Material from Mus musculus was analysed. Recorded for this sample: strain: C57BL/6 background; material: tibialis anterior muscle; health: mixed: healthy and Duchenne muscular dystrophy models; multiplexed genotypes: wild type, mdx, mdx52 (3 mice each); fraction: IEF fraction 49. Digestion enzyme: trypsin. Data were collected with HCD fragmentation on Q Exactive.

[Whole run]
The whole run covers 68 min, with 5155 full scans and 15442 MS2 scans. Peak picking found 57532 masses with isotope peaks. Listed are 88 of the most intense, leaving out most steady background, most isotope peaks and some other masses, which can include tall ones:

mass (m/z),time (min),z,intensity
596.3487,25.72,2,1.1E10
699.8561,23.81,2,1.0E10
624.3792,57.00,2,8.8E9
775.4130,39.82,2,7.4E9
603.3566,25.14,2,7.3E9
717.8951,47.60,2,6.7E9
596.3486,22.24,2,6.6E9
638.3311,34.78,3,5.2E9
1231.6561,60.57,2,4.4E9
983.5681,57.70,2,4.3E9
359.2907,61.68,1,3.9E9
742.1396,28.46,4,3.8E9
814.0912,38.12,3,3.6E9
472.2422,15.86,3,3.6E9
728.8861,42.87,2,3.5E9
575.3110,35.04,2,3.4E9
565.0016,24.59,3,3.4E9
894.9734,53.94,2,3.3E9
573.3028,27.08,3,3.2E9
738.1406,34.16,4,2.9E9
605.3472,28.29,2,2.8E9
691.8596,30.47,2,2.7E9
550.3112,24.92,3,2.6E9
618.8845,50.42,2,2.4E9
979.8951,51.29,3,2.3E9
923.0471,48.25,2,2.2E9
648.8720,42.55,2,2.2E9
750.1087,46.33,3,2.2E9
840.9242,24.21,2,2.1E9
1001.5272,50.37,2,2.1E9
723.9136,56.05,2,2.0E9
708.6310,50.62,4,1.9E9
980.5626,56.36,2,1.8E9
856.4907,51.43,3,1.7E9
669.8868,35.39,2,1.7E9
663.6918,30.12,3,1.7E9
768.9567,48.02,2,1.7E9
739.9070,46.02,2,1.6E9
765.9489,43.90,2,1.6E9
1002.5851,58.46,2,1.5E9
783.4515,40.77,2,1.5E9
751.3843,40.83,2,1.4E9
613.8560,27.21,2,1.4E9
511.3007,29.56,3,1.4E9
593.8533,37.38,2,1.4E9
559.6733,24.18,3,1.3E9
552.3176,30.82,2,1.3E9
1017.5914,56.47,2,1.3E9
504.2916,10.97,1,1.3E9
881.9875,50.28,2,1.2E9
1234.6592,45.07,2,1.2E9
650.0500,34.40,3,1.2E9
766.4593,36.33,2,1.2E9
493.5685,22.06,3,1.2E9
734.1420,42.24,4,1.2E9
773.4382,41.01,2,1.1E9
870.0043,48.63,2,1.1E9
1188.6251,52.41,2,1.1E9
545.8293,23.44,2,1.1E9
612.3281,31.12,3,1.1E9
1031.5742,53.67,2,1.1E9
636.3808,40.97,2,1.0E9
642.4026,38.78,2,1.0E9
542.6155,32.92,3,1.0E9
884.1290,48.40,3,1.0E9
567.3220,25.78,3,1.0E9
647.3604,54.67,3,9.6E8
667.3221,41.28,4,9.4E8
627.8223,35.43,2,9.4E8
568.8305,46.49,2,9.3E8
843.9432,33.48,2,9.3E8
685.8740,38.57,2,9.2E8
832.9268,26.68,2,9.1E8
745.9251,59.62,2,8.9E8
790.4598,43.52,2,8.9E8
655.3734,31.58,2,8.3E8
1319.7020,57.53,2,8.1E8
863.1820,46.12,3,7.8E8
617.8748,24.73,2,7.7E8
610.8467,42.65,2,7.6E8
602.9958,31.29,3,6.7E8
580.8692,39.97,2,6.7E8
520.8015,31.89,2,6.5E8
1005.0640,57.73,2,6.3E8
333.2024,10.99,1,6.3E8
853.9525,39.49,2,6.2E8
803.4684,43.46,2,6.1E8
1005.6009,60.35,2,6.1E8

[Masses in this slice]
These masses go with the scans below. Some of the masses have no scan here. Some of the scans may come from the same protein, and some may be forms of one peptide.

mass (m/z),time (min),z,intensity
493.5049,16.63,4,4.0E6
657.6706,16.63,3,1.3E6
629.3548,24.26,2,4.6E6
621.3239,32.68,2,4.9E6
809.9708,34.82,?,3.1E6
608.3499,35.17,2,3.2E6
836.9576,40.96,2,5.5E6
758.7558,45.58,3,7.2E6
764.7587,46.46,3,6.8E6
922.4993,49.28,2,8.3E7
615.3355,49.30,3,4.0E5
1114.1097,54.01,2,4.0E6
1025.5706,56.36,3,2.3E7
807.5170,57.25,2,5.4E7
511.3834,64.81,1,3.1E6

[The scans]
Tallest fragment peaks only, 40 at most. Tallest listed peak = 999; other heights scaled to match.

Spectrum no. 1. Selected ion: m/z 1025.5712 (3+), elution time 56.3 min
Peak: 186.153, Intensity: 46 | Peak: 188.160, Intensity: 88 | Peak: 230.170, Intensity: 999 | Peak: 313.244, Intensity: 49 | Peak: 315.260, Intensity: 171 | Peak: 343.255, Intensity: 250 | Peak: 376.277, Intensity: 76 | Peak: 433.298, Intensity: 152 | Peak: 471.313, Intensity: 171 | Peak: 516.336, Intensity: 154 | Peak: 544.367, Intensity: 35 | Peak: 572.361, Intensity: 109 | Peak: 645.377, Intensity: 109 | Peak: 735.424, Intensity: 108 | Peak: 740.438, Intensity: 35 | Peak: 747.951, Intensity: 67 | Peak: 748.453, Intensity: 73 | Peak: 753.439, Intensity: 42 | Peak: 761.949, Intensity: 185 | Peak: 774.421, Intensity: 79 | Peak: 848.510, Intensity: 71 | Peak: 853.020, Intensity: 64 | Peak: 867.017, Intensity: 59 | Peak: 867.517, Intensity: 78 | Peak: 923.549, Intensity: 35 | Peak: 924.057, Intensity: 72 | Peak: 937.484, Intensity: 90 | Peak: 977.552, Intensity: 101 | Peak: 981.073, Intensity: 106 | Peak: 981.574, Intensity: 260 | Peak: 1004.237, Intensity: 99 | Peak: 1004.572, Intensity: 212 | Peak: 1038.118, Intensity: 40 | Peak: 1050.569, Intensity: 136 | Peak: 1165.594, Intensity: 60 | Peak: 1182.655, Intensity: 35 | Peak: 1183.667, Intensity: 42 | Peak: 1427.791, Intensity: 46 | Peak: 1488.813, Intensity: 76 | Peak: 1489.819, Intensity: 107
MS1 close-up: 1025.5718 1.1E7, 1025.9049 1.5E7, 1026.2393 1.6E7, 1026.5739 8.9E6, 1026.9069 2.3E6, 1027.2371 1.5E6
Fragment matches:
| m/z | ion |
|---|---|
| 230.17 | intact tag |
| 315.26 | a1 |
| 343.26 | b1 |
| 376.28 | y1 |
| 433.30 | y2 |
| 471.31 | b2 |
| 516.34 | y3-CH4SO |
| 544.37 | a3 |
| 572.36 | b3 |
| 645.38 | y4-CH4SO |
| 735.42 | b4 |
| 753.44 | b9-NH3^2 |
| 761.95 | b9^2 |
| 774.42 | y5-CH4SO |
| 848.51 | b5 |
| 867.02 | b11^2 |
| 867.52 | b11^2 13C |
| 937.48 | y6-CH4SO |
| 977.55 | b6 |
| 981.07 | b13^2 |
| 1004.24 | p-CH4SO^3 |
| 1004.57 | p-CH4SO^3 13C |
| 1050.57 | y7-CH4SO |
| 1165.59 | y8-CH4SO |
| 1183.67 | b16^2 |
| 1488.81 | y11-CH4SO |
| 1489.82 | y11-CH4SO 13C |
Peptide call: [TMT6plex]-IQTYLESTK[TMT6plex]PIIDLYEEM[Oxidation]GK[TMT6plex] (99%)

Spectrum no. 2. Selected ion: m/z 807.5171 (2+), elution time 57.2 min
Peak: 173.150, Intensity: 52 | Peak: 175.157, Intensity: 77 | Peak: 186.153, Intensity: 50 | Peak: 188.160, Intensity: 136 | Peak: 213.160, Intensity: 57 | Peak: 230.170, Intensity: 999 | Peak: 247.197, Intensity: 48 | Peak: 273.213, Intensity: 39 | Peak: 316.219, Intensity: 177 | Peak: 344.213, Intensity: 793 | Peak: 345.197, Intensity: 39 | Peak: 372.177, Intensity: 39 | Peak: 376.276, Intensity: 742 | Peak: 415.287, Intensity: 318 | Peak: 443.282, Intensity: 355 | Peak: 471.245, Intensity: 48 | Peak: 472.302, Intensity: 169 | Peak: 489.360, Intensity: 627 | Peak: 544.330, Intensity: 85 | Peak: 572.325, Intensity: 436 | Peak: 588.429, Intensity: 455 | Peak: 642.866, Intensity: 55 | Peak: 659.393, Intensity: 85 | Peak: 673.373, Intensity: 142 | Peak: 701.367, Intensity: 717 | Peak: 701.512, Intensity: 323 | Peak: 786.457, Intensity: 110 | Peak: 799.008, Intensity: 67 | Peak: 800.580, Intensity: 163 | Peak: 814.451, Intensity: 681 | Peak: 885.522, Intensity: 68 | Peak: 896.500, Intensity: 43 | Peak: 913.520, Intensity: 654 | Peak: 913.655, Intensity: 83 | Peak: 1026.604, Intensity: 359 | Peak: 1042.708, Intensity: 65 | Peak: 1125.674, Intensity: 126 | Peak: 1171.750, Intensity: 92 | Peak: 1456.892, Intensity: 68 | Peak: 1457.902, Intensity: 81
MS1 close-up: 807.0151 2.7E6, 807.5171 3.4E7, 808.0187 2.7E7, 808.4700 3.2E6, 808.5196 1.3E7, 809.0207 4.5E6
Fragment matches:
| m/z | ion |
|---|---|
| 213.16 | internal LV |
| 230.17 | intact tag |
| 316.22 | a1 |
| 344.21 | b1 |
| 372.18 | internal EEL |
| 376.28 | y1 |
| 415.29 | a2 |
| 443.28 | b2 |
| 471.25 | internal VEEL |
| 489.36 | y2 |
| 544.33 | a3 |
| 572.33 | b3 |
| 588.43 | y3 |
| 673.37 | a4 |
| 701.37 | b4 |
| 701.51 | y4 |
| 786.46 | a5 |
| 799.01 | p-NH3^2 |
| 800.58 | y5 |
| 814.45 | b5 |
| 885.52 | a6 |
| 896.50 | b6-NH3 |
| 913.52 | b6 |
| 1026.60 | b7 |
| 1042.71 | y7 |
| 1125.67 | b8 |
| 1171.75 | y8 |
Peptide call: [TMT6plex]-NVEELVIVLK[TMT6plex] (99%)

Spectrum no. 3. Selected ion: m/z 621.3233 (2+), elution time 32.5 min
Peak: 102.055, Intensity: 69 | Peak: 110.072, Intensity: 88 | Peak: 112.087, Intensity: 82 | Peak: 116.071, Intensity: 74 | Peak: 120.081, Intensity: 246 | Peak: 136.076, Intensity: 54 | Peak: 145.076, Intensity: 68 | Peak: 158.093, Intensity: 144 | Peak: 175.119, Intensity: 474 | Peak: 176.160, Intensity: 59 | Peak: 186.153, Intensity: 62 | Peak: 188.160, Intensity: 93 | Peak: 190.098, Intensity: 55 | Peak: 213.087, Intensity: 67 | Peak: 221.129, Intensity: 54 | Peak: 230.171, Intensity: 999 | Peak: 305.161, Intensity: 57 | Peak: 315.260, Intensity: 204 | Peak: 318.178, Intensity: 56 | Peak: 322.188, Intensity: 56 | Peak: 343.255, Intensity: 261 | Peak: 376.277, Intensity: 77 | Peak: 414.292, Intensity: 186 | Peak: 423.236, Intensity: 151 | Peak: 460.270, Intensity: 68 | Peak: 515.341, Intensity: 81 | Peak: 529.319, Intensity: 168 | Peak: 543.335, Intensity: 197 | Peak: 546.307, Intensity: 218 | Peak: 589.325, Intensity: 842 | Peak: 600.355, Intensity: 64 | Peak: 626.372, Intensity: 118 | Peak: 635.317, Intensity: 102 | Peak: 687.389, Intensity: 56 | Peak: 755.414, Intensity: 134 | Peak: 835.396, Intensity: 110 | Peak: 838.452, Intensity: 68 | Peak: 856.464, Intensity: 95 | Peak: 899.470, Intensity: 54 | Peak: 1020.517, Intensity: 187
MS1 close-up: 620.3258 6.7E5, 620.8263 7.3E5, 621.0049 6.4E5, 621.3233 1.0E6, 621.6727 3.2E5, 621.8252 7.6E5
Fragment matches:
| m/z | ion |
|---|---|
| 102.06 | immonium E |
| 112.09 | immonium R-NH3 |
| 120.08 | immonium F |
| 158.09 | y1-NH3 |
| 175.12 | y1 |
| 230.17 | intact tag |
| 305.16 | y2-NH3 |
| 315.26 | a1 |
| 322.19 | y2 |
| 343.26 | b1 |
| 414.29 | b2 |
| 423.24 | y3 |
| 515.34 | a3 |
| 543.34 | b3 |
| 589.33 | p-CH4SO^2 |
| 626.37 | b4-CH4SO |
| 635.32 | y5-CH4SO |
| 755.41 | b5-CH4SO |
| 835.40 | y7-CH4SO |
| 856.46 | b6-CH4SO |
Peptide call: [TMT6plex]-LAEM[Oxidation]ETFR (99%)

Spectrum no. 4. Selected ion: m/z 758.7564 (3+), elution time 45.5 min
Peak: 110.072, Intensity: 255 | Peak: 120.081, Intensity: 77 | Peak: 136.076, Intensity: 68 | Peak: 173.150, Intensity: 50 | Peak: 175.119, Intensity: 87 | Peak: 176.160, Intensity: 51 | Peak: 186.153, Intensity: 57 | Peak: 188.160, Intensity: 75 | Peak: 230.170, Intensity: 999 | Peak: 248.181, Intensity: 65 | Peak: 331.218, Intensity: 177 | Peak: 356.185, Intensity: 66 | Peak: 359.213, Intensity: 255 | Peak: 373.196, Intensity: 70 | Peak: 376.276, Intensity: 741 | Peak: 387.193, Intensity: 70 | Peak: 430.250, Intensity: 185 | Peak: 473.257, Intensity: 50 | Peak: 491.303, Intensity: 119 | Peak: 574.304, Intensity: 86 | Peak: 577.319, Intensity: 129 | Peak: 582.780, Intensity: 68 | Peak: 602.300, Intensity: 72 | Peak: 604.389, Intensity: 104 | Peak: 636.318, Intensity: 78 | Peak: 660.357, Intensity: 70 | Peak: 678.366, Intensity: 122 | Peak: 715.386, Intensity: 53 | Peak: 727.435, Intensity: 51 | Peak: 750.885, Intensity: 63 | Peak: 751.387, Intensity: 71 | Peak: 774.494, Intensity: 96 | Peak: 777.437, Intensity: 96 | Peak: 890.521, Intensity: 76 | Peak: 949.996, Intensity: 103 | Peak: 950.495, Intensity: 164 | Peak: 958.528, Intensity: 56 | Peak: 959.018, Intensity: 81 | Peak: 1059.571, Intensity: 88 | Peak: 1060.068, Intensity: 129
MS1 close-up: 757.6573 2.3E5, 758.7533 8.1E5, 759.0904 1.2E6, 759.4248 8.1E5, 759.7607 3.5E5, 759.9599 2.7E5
Fragment matches:
| m/z | ion |
|---|---|
| 120.08 | immonium F |
| 230.17 | intact tag |
| 331.22 | a1 |
| 359.21 | b1 |
| 376.28 | y1 |
| 430.25 | b2 |
| 491.30 | y2 |
| 577.32 | b3 |
| 604.39 | y3 |
| 660.36 | b4-H2O |
| 678.37 | b4 |
| 750.89 | b11^2 |
| 751.39 | b11^2 13C |
| 774.49 | y5 |
| 777.44 | b5 |
| 890.52 | b6 |
| 950.00 | b15^2 |
| 950.50 | b15^2 13C |
| 958.53 | y15^2 |
Peptide call: [TMT6plex]-EAFTVID[Dehydrated]QNRDGIIDK[TMT6plex] (45%); else [TMT6plex]-EAFTVIDQNRD[Dehydrated]GIIDK[TMT6plex] (45%)
The fragments leave the site open.

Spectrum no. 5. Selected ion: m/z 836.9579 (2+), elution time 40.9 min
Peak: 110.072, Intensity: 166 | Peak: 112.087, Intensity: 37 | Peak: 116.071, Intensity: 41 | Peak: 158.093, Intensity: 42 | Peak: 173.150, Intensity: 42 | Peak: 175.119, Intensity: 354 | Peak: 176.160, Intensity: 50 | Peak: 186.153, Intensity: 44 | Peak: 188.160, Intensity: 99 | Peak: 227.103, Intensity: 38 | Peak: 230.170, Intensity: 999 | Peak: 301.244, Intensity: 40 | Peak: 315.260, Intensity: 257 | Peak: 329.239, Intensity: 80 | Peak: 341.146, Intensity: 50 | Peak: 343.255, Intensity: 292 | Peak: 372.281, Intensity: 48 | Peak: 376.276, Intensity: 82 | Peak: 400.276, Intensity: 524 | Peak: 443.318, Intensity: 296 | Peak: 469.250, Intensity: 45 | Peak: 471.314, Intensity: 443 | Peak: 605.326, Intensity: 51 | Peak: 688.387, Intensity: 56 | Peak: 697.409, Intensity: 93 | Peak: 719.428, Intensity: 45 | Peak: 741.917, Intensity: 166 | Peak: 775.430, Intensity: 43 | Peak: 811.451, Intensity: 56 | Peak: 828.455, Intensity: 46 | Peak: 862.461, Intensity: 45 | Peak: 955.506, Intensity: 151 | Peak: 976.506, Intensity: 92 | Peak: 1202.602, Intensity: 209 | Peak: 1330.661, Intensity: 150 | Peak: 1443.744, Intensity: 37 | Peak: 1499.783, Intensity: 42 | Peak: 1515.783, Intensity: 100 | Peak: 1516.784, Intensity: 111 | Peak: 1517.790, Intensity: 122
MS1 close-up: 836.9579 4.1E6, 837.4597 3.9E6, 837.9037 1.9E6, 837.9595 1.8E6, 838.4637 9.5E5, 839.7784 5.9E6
Fragment matches:
| m/z | ion |
|---|---|
| 112.09 | immonium R-NH3 |
| 158.09 | y1-NH3 |
| 175.12 | y1 |
| 227.10 | internal PE |
| 230.17 | intact tag |
| 315.26 | a1 |
| 341.15 | internal PEN |
| 343.26 | b1 |
| 372.28 | a2 |
| 400.28 | b2 |
| 443.32 | a3 |
| 471.31 | b3 |
| 605.33 | y5 |
| 697.41 | b5 |
| 775.43 | y7 |
| 811.45 | b6 |
| 862.46 | y8 |
| 955.51 | b8 |
| 976.51 | y9 |
| 1202.60 | y11 |
| 1330.66 | y13 |
Peptide call: [TMT6plex]-LGAPENSGISTLER (99%)

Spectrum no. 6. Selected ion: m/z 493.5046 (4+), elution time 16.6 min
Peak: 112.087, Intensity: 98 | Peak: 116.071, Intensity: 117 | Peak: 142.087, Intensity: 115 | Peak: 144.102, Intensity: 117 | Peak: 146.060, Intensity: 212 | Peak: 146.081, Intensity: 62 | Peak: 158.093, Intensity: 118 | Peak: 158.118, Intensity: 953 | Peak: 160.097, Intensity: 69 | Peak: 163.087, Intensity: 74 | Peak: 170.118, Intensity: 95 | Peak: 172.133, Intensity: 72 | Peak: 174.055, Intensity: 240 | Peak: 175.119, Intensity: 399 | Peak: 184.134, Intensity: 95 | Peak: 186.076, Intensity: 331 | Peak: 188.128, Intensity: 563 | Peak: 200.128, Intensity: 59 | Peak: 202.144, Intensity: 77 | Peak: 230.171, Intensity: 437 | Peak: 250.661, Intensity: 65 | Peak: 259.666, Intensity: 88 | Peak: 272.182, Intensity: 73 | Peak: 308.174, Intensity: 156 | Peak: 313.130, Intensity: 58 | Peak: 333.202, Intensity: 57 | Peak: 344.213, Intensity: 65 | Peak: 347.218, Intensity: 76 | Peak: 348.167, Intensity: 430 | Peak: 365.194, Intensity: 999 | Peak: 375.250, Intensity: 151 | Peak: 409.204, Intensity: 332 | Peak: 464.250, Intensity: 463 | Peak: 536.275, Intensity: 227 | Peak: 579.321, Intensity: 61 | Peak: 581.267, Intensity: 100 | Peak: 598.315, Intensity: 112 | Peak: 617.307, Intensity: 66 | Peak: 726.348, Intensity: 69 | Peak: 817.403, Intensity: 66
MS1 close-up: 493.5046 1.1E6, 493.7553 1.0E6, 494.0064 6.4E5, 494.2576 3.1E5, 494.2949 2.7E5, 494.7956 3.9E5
Fragment matches:
| m/z | ion |
|---|---|
| 112.09 | immonium R-NH3 |
| 158.09 | y1-NH3 |
| 175.12 | y1 |
| 230.17 | intact tag |
| 250.66 | b2^2 |
| 308.17 | b3^2 |
| 344.21 | b1 |
| 348.17 | y2-NH3 |
| 365.19 | y2 |
| 409.20 | b5^2 |
| 464.25 | b8^3 |
| 536.28 | b10^3 |
| 579.32 | b6-NH3^2 |
| 581.27 | y4 |
| 598.32 | b3-NH3 |
| 817.40 | b5 |
Peptide call: [TMT6plex]-NRDSDK[TMT6plex]TDTDW[Trp->Kynurenin]R (90%)

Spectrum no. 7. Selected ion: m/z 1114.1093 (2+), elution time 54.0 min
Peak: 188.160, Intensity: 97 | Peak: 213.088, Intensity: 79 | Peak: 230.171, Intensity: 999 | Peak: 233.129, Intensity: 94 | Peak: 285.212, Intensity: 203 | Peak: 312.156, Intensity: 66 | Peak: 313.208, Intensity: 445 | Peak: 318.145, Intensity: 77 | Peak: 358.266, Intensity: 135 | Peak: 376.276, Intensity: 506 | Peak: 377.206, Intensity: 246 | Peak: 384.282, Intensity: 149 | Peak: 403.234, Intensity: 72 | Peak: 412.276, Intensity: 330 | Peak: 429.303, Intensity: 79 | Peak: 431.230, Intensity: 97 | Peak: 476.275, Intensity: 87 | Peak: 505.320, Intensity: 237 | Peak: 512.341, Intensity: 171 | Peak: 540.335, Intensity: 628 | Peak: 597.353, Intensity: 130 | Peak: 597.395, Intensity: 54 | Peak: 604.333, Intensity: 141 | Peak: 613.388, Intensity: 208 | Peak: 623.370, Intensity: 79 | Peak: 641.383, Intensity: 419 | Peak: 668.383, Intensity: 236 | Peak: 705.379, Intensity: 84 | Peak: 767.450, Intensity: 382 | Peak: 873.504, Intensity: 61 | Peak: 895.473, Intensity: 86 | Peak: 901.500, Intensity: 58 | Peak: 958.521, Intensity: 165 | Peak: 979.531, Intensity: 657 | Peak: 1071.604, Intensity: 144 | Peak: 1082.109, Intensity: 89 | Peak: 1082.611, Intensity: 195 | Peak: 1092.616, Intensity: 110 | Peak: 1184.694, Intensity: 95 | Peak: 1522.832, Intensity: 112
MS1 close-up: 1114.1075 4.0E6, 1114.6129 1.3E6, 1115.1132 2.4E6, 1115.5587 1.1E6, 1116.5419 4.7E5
Fragment matches:
| m/z | ion |
|---|---|
| 230.17 | intact tag |
| 312.16 | internal PDV |
| 318.15 | internal PYG |
| 358.27 | y1-H2O |
| 376.28 | y1 |
| 377.21 | b1 |
| 412.28 | b2-CH4SO |
| 431.23 | internal PYGI |
| 476.28 | b2 |
| 505.32 | y2 |
| 540.34 | b3-CH4SO |
| 604.33 | b3 |
| 641.38 | b4-CH4SO |
| 668.38 | y3 |
| 705.38 | b4 |
| 767.45 | y4 |
| 901.50 | b6-CH4SO |
| 958.52 | b7-CH4SO |
| 979.53 | y6 |
| 1071.60 | b8-CH4SO |
| 1082.11 | p-CH4SO^2 |
| 1082.61 | p-CH4SO^2 13C |
| 1092.62 | y7 |
| 1184.69 | b9-CH4SO |
| 1522.83 | y11 |
Peptide call: [TMT6plex]-M[Oxidation]VQTPYGIIPDVYEK[TMT6plex] (99%)

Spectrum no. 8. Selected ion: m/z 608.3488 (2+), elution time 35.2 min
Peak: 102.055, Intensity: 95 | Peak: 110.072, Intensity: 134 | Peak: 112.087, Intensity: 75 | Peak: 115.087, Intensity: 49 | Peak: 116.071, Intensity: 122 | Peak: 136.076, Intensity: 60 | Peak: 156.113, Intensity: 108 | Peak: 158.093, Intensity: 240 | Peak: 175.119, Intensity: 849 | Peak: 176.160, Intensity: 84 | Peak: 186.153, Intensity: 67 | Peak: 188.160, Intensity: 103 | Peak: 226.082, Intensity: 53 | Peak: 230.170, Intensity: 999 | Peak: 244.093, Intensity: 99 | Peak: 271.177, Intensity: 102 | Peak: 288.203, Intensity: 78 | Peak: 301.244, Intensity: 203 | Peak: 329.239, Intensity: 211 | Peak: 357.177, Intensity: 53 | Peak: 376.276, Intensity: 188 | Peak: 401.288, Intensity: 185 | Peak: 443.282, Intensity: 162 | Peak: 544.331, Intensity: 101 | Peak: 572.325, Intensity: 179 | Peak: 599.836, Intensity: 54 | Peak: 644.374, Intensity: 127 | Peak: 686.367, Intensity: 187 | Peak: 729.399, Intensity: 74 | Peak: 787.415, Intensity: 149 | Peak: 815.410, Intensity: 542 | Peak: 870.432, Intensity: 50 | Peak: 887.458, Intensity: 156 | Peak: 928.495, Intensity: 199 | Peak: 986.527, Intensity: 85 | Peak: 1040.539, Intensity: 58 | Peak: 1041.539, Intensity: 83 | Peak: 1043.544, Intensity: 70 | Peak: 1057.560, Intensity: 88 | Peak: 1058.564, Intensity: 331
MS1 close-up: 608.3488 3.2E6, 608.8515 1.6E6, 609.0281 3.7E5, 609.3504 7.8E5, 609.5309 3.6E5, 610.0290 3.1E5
Fragment matches:
| m/z | ion |
|---|---|
| 102.06 | immonium E |
| 112.09 | immonium R-NH3 |
| 158.09 | y1-NH3 |
| 175.12 | y1 |
| 226.08 | internal NE-H2O |
| 230.17 | intact tag |
| 244.09 | internal NE |
| 271.18 | y2-NH3 |
| 288.20 | y2 |
| 301.24 | a1 |
| 329.24 | b1 |
| 357.18 | internal NEL |
| 401.29 | y3 |
| 443.28 | b2 |
| 544.33 | a3 |
| 572.33 | b3 |
| 599.84 | p-NH3^2 |
| 644.37 | y5 |
| 686.37 | b4 |
| 787.42 | a5 |
| 815.41 | b5 |
| 870.43 | y7-NH3 |
| 887.46 | y7 |
| 928.50 | b6 |
Peptide call: [TMT6plex]-VNENELLR (99%)

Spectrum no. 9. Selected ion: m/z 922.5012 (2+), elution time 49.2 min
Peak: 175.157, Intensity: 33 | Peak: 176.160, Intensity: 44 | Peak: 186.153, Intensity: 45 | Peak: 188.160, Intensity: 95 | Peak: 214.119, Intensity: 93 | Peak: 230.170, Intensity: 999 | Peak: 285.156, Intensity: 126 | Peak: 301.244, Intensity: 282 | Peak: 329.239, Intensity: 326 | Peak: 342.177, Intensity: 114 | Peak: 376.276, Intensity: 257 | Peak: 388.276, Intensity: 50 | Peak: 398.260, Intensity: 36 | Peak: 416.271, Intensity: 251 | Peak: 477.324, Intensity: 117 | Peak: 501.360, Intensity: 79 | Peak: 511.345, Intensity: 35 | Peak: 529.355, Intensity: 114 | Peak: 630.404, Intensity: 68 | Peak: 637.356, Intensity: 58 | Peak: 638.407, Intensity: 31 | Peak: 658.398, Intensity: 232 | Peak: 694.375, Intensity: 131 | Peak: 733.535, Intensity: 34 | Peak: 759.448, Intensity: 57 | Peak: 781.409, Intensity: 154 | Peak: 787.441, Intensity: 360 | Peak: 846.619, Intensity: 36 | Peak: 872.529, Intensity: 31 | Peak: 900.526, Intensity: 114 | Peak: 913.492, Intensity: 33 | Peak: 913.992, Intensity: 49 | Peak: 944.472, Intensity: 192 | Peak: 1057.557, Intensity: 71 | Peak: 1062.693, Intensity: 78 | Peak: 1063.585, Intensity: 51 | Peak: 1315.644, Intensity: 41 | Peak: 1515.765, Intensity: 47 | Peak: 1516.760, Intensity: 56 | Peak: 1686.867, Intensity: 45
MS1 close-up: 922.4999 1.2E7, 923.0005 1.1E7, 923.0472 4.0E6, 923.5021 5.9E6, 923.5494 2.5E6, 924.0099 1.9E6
Fragment matches:
| m/z | ion |
|---|---|
| 230.17 | intact tag |
| 301.24 | a1 |
| 329.24 | b1 |
| 376.28 | y1 |
| 388.28 | a2 |
| 398.26 | b2-H2O |
| 416.27 | b2 |
| 477.32 | y2 |
| 501.36 | a3 |
| 511.35 | b3-H2O |
| 529.36 | b3 |
| 630.40 | a4 |
| 637.36 | y3 |
| 658.40 | b4 |
| 694.38 | y4 |
| 759.45 | a5 |
| 781.41 | y5 |
| 787.44 | b5 |
| 872.53 | a6 |
| 900.53 | b6 |
| 913.49 | p-H2O^2 |
| 913.99 | p-NH3^2 |
| 944.47 | y6 |
| 1057.56 | y7 |
| 1063.59 | b7 |
| 1315.64 | y9 |
| 1515.77 | y11 |
| 1516.76 | y11 13C |
Peptide call: [TMT6plex]-VSLEEIYSGC[Carbamidomethyl]TK[TMT6plex] (99%)

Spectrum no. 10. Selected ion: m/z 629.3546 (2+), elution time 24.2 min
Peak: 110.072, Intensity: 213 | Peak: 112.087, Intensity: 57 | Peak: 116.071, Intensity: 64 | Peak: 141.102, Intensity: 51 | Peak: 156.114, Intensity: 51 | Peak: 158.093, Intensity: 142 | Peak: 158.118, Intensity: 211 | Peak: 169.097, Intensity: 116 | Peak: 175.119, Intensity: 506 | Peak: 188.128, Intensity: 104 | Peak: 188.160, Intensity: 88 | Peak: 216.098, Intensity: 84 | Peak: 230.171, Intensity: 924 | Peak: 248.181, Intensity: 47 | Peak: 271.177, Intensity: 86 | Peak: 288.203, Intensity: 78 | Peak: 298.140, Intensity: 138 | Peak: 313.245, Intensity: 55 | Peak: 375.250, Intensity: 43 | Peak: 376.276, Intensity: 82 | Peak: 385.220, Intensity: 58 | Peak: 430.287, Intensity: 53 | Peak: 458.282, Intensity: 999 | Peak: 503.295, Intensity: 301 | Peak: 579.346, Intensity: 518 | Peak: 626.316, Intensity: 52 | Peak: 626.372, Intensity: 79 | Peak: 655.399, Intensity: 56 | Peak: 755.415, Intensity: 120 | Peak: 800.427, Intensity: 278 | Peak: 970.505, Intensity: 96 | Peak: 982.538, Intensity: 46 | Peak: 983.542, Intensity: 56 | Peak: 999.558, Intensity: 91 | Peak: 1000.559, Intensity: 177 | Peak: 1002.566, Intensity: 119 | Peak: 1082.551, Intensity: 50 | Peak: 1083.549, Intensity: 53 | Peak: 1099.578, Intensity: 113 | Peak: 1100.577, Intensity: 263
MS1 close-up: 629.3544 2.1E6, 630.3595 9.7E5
Fragment matches:
| m/z | ion |
|---|---|
| 112.09 | immonium R-NH3 |
| 141.10 | internal PA-CO |
| 158.09 | y1-NH3 |
| 169.10 | internal PA |
| 175.12 | y1 |
| 216.10 | internal TN |
| 230.17 | intact tag |
| 271.18 | y2-NH3 |
| 288.20 | y2 |
| 298.14 | internal PAE |
| 385.22 | y3-NH3 |
| 430.29 | a1 |
| 458.28 | b1 |
| 503.30 | y4 |
| 626.32 | internal PAETNL |
| 626.37 | b3 |
| 755.42 | b4 |
| 800.43 | y7 |
| 970.51 | b6 |
Peptide call: [TMT6plex]-K[Succinyl]PAETNLR (90%)

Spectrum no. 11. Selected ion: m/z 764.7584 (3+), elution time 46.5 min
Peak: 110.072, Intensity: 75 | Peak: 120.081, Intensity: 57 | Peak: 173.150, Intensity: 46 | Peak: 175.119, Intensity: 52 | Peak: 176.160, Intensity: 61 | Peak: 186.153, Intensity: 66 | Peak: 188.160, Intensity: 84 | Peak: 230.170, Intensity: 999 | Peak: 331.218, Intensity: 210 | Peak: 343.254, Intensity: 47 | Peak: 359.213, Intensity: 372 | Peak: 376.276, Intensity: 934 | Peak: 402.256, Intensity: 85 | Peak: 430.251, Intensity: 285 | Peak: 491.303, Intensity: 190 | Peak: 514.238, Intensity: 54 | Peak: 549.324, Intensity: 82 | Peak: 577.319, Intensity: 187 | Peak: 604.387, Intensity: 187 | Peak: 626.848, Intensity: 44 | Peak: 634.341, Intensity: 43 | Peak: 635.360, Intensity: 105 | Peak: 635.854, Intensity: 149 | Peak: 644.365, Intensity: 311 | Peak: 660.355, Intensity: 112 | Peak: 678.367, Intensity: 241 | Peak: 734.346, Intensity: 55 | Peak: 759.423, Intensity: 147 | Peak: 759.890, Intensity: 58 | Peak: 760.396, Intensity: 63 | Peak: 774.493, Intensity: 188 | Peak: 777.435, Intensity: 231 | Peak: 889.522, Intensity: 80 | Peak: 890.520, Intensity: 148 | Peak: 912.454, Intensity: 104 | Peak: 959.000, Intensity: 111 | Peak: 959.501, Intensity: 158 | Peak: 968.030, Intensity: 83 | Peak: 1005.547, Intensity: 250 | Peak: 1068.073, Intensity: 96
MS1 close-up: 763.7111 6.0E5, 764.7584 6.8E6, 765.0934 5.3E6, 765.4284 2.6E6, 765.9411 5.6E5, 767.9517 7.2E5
Fragment matches:
| m/z | ion |
|---|---|
| 120.08 | immonium F |
| 230.17 | intact tag |
| 331.22 | a1 |
| 359.21 | b1 |
| 376.28 | y1 |
| 402.26 | a2 |
| 430.25 | b2 |
| 491.30 | y2 |
| 514.24 | internal DQNR |
| 549.32 | a3 |
| 577.32 | b3 |
| 604.39 | y3 |
| 635.36 | y9-H2O^2 |
| 635.85 | y9-NH3^2 |
| 644.37 | y9^2 |
| 660.36 | b4-H2O |
| 678.37 | b4 |
| 759.42 | b5-H2O |
| 759.89 | b11^2 |
| 760.40 | b11^2 13C |
| 774.49 | y5 |
| 777.44 | b5 |
| 889.52 | y6 |
| 890.52 | b6 |
| 959.00 | b15^2 |
| 959.50 | b15^2 13C |
| 1005.55 | b7 |
Peptide call: [TMT6plex]-EAFTVIDQNRDGIIDK[TMT6plex] (99%)

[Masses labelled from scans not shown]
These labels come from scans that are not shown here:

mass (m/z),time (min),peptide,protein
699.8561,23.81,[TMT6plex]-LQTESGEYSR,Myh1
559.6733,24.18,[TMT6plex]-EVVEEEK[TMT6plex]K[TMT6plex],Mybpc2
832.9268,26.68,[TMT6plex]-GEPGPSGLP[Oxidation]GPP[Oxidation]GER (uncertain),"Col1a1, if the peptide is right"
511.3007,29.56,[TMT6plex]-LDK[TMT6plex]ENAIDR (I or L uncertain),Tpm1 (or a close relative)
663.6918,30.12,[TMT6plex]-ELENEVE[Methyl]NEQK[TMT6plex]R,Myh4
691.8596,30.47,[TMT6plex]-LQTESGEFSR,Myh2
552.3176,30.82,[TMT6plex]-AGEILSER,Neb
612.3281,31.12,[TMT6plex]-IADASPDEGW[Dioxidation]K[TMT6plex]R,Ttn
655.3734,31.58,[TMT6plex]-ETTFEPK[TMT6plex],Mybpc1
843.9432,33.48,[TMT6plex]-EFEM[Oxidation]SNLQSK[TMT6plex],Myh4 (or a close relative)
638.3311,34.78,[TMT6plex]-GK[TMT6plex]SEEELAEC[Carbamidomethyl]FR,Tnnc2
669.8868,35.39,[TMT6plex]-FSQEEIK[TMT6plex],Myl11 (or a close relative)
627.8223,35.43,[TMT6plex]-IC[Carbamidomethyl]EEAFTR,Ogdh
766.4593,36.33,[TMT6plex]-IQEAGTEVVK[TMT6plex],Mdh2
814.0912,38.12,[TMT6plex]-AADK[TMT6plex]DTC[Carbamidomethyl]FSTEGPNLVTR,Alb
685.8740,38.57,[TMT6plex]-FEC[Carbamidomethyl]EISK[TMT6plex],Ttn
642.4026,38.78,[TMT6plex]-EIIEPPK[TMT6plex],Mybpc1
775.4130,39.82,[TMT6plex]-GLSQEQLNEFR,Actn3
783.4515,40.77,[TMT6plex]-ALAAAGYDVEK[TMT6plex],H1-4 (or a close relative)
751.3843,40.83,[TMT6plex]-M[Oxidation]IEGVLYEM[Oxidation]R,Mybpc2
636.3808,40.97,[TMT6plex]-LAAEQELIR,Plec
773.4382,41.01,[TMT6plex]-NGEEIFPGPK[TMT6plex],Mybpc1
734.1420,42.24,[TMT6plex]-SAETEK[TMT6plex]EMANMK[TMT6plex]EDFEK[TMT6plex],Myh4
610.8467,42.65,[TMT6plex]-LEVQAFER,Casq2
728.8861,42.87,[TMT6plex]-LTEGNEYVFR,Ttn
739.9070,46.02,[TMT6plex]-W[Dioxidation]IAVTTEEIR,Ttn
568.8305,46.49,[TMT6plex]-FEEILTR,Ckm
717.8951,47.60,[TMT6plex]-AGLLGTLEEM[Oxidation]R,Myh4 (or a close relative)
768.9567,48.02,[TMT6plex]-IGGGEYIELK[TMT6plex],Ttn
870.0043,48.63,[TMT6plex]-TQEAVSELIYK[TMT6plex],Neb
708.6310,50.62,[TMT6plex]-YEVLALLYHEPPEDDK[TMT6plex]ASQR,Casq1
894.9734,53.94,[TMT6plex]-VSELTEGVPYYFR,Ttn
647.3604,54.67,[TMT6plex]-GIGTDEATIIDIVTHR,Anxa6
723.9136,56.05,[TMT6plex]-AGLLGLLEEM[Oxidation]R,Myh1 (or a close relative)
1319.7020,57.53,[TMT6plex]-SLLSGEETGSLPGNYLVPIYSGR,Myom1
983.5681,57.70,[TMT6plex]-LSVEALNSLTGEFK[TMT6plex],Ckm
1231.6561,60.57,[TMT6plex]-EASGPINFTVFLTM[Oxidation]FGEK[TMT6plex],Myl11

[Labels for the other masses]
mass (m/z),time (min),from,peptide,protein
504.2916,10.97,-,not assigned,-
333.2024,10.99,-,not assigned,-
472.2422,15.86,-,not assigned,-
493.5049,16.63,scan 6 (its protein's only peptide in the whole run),[TMT6plex]-NRDSDK[TMT6plex]TDTDW[Trp->Kynurenin]R,Eif4b (rests on one peptide)
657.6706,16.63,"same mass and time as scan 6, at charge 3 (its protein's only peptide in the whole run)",[TMT6plex]-NRDSDK[TMT6plex]TDTDW[Trp->Kynurenin]R,Eif4b (rests on one peptide)
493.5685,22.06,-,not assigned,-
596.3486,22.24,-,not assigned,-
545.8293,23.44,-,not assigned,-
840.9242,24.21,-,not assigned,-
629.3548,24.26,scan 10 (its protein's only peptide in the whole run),[TMT6plex]-K[Succinyl]PAETNLR,Glul (rests on one peptide)
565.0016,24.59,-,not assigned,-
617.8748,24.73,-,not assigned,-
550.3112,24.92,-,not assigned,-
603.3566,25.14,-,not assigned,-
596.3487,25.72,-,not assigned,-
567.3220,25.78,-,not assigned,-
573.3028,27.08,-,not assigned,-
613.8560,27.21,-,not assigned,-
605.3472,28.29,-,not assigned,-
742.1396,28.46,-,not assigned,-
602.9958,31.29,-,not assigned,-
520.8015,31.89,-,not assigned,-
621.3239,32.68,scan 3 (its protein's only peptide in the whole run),[TMT6plex]-LAEM[Oxidation]ETFR,Cert1 (rests on one peptide)
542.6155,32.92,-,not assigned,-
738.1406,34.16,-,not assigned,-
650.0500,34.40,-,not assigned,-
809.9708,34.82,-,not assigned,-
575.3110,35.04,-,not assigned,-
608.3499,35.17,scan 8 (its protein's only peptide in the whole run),[TMT6plex]-VNENELLR,Trip11 (rests on one peptide)
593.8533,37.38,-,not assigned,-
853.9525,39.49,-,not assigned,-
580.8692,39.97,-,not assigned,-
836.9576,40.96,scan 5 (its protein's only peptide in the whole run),[TMT6plex]-LGAPENSGISTLER,Farp1 (rests on one peptide)
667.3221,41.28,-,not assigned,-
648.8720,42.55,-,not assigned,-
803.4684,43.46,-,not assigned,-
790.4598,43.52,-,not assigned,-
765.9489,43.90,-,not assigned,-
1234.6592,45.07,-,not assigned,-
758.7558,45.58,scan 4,[TMT6plex]-EAFTVID[Dehydrated]QNRDGIIDK[TMT6plex] (site uncertain),Myl11
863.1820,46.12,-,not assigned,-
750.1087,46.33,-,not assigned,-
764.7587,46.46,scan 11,[TMT6plex]-EAFTVIDQNRDGIIDK[TMT6plex],Myl11
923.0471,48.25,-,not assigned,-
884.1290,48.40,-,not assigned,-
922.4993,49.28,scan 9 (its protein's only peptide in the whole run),[TMT6plex]-VSLEEIYSGC[Carbamidomethyl]TK[TMT6plex],Dnajb4 (or a close relative) (rests on one peptide)
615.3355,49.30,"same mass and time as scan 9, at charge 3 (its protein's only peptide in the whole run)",[TMT6plex]-VSLEEIYSGC[Carbamidomethyl]TK[TMT6plex],Dnajb4 (or a close relative) (rests on one peptide)
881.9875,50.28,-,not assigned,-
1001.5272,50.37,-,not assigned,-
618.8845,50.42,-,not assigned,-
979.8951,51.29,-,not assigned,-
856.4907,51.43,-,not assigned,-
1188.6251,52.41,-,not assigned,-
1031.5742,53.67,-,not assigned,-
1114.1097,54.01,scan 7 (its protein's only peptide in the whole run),[TMT6plex]-M[Oxidation]VQTPYGIIPDVYEK[TMT6plex],Dusp14 (rests on one peptide)
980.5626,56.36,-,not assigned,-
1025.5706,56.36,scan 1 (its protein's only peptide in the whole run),[TMT6plex]-IQTYLESTK[TMT6plex]PIIDLYEEM[Oxidation]GK[TMT6plex],Cmpk1 (rests on one peptide)
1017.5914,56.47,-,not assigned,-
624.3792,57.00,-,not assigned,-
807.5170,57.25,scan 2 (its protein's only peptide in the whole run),[TMT6plex]-NVEELVIVLK[TMT6plex],Copb1 (rests on one peptide)
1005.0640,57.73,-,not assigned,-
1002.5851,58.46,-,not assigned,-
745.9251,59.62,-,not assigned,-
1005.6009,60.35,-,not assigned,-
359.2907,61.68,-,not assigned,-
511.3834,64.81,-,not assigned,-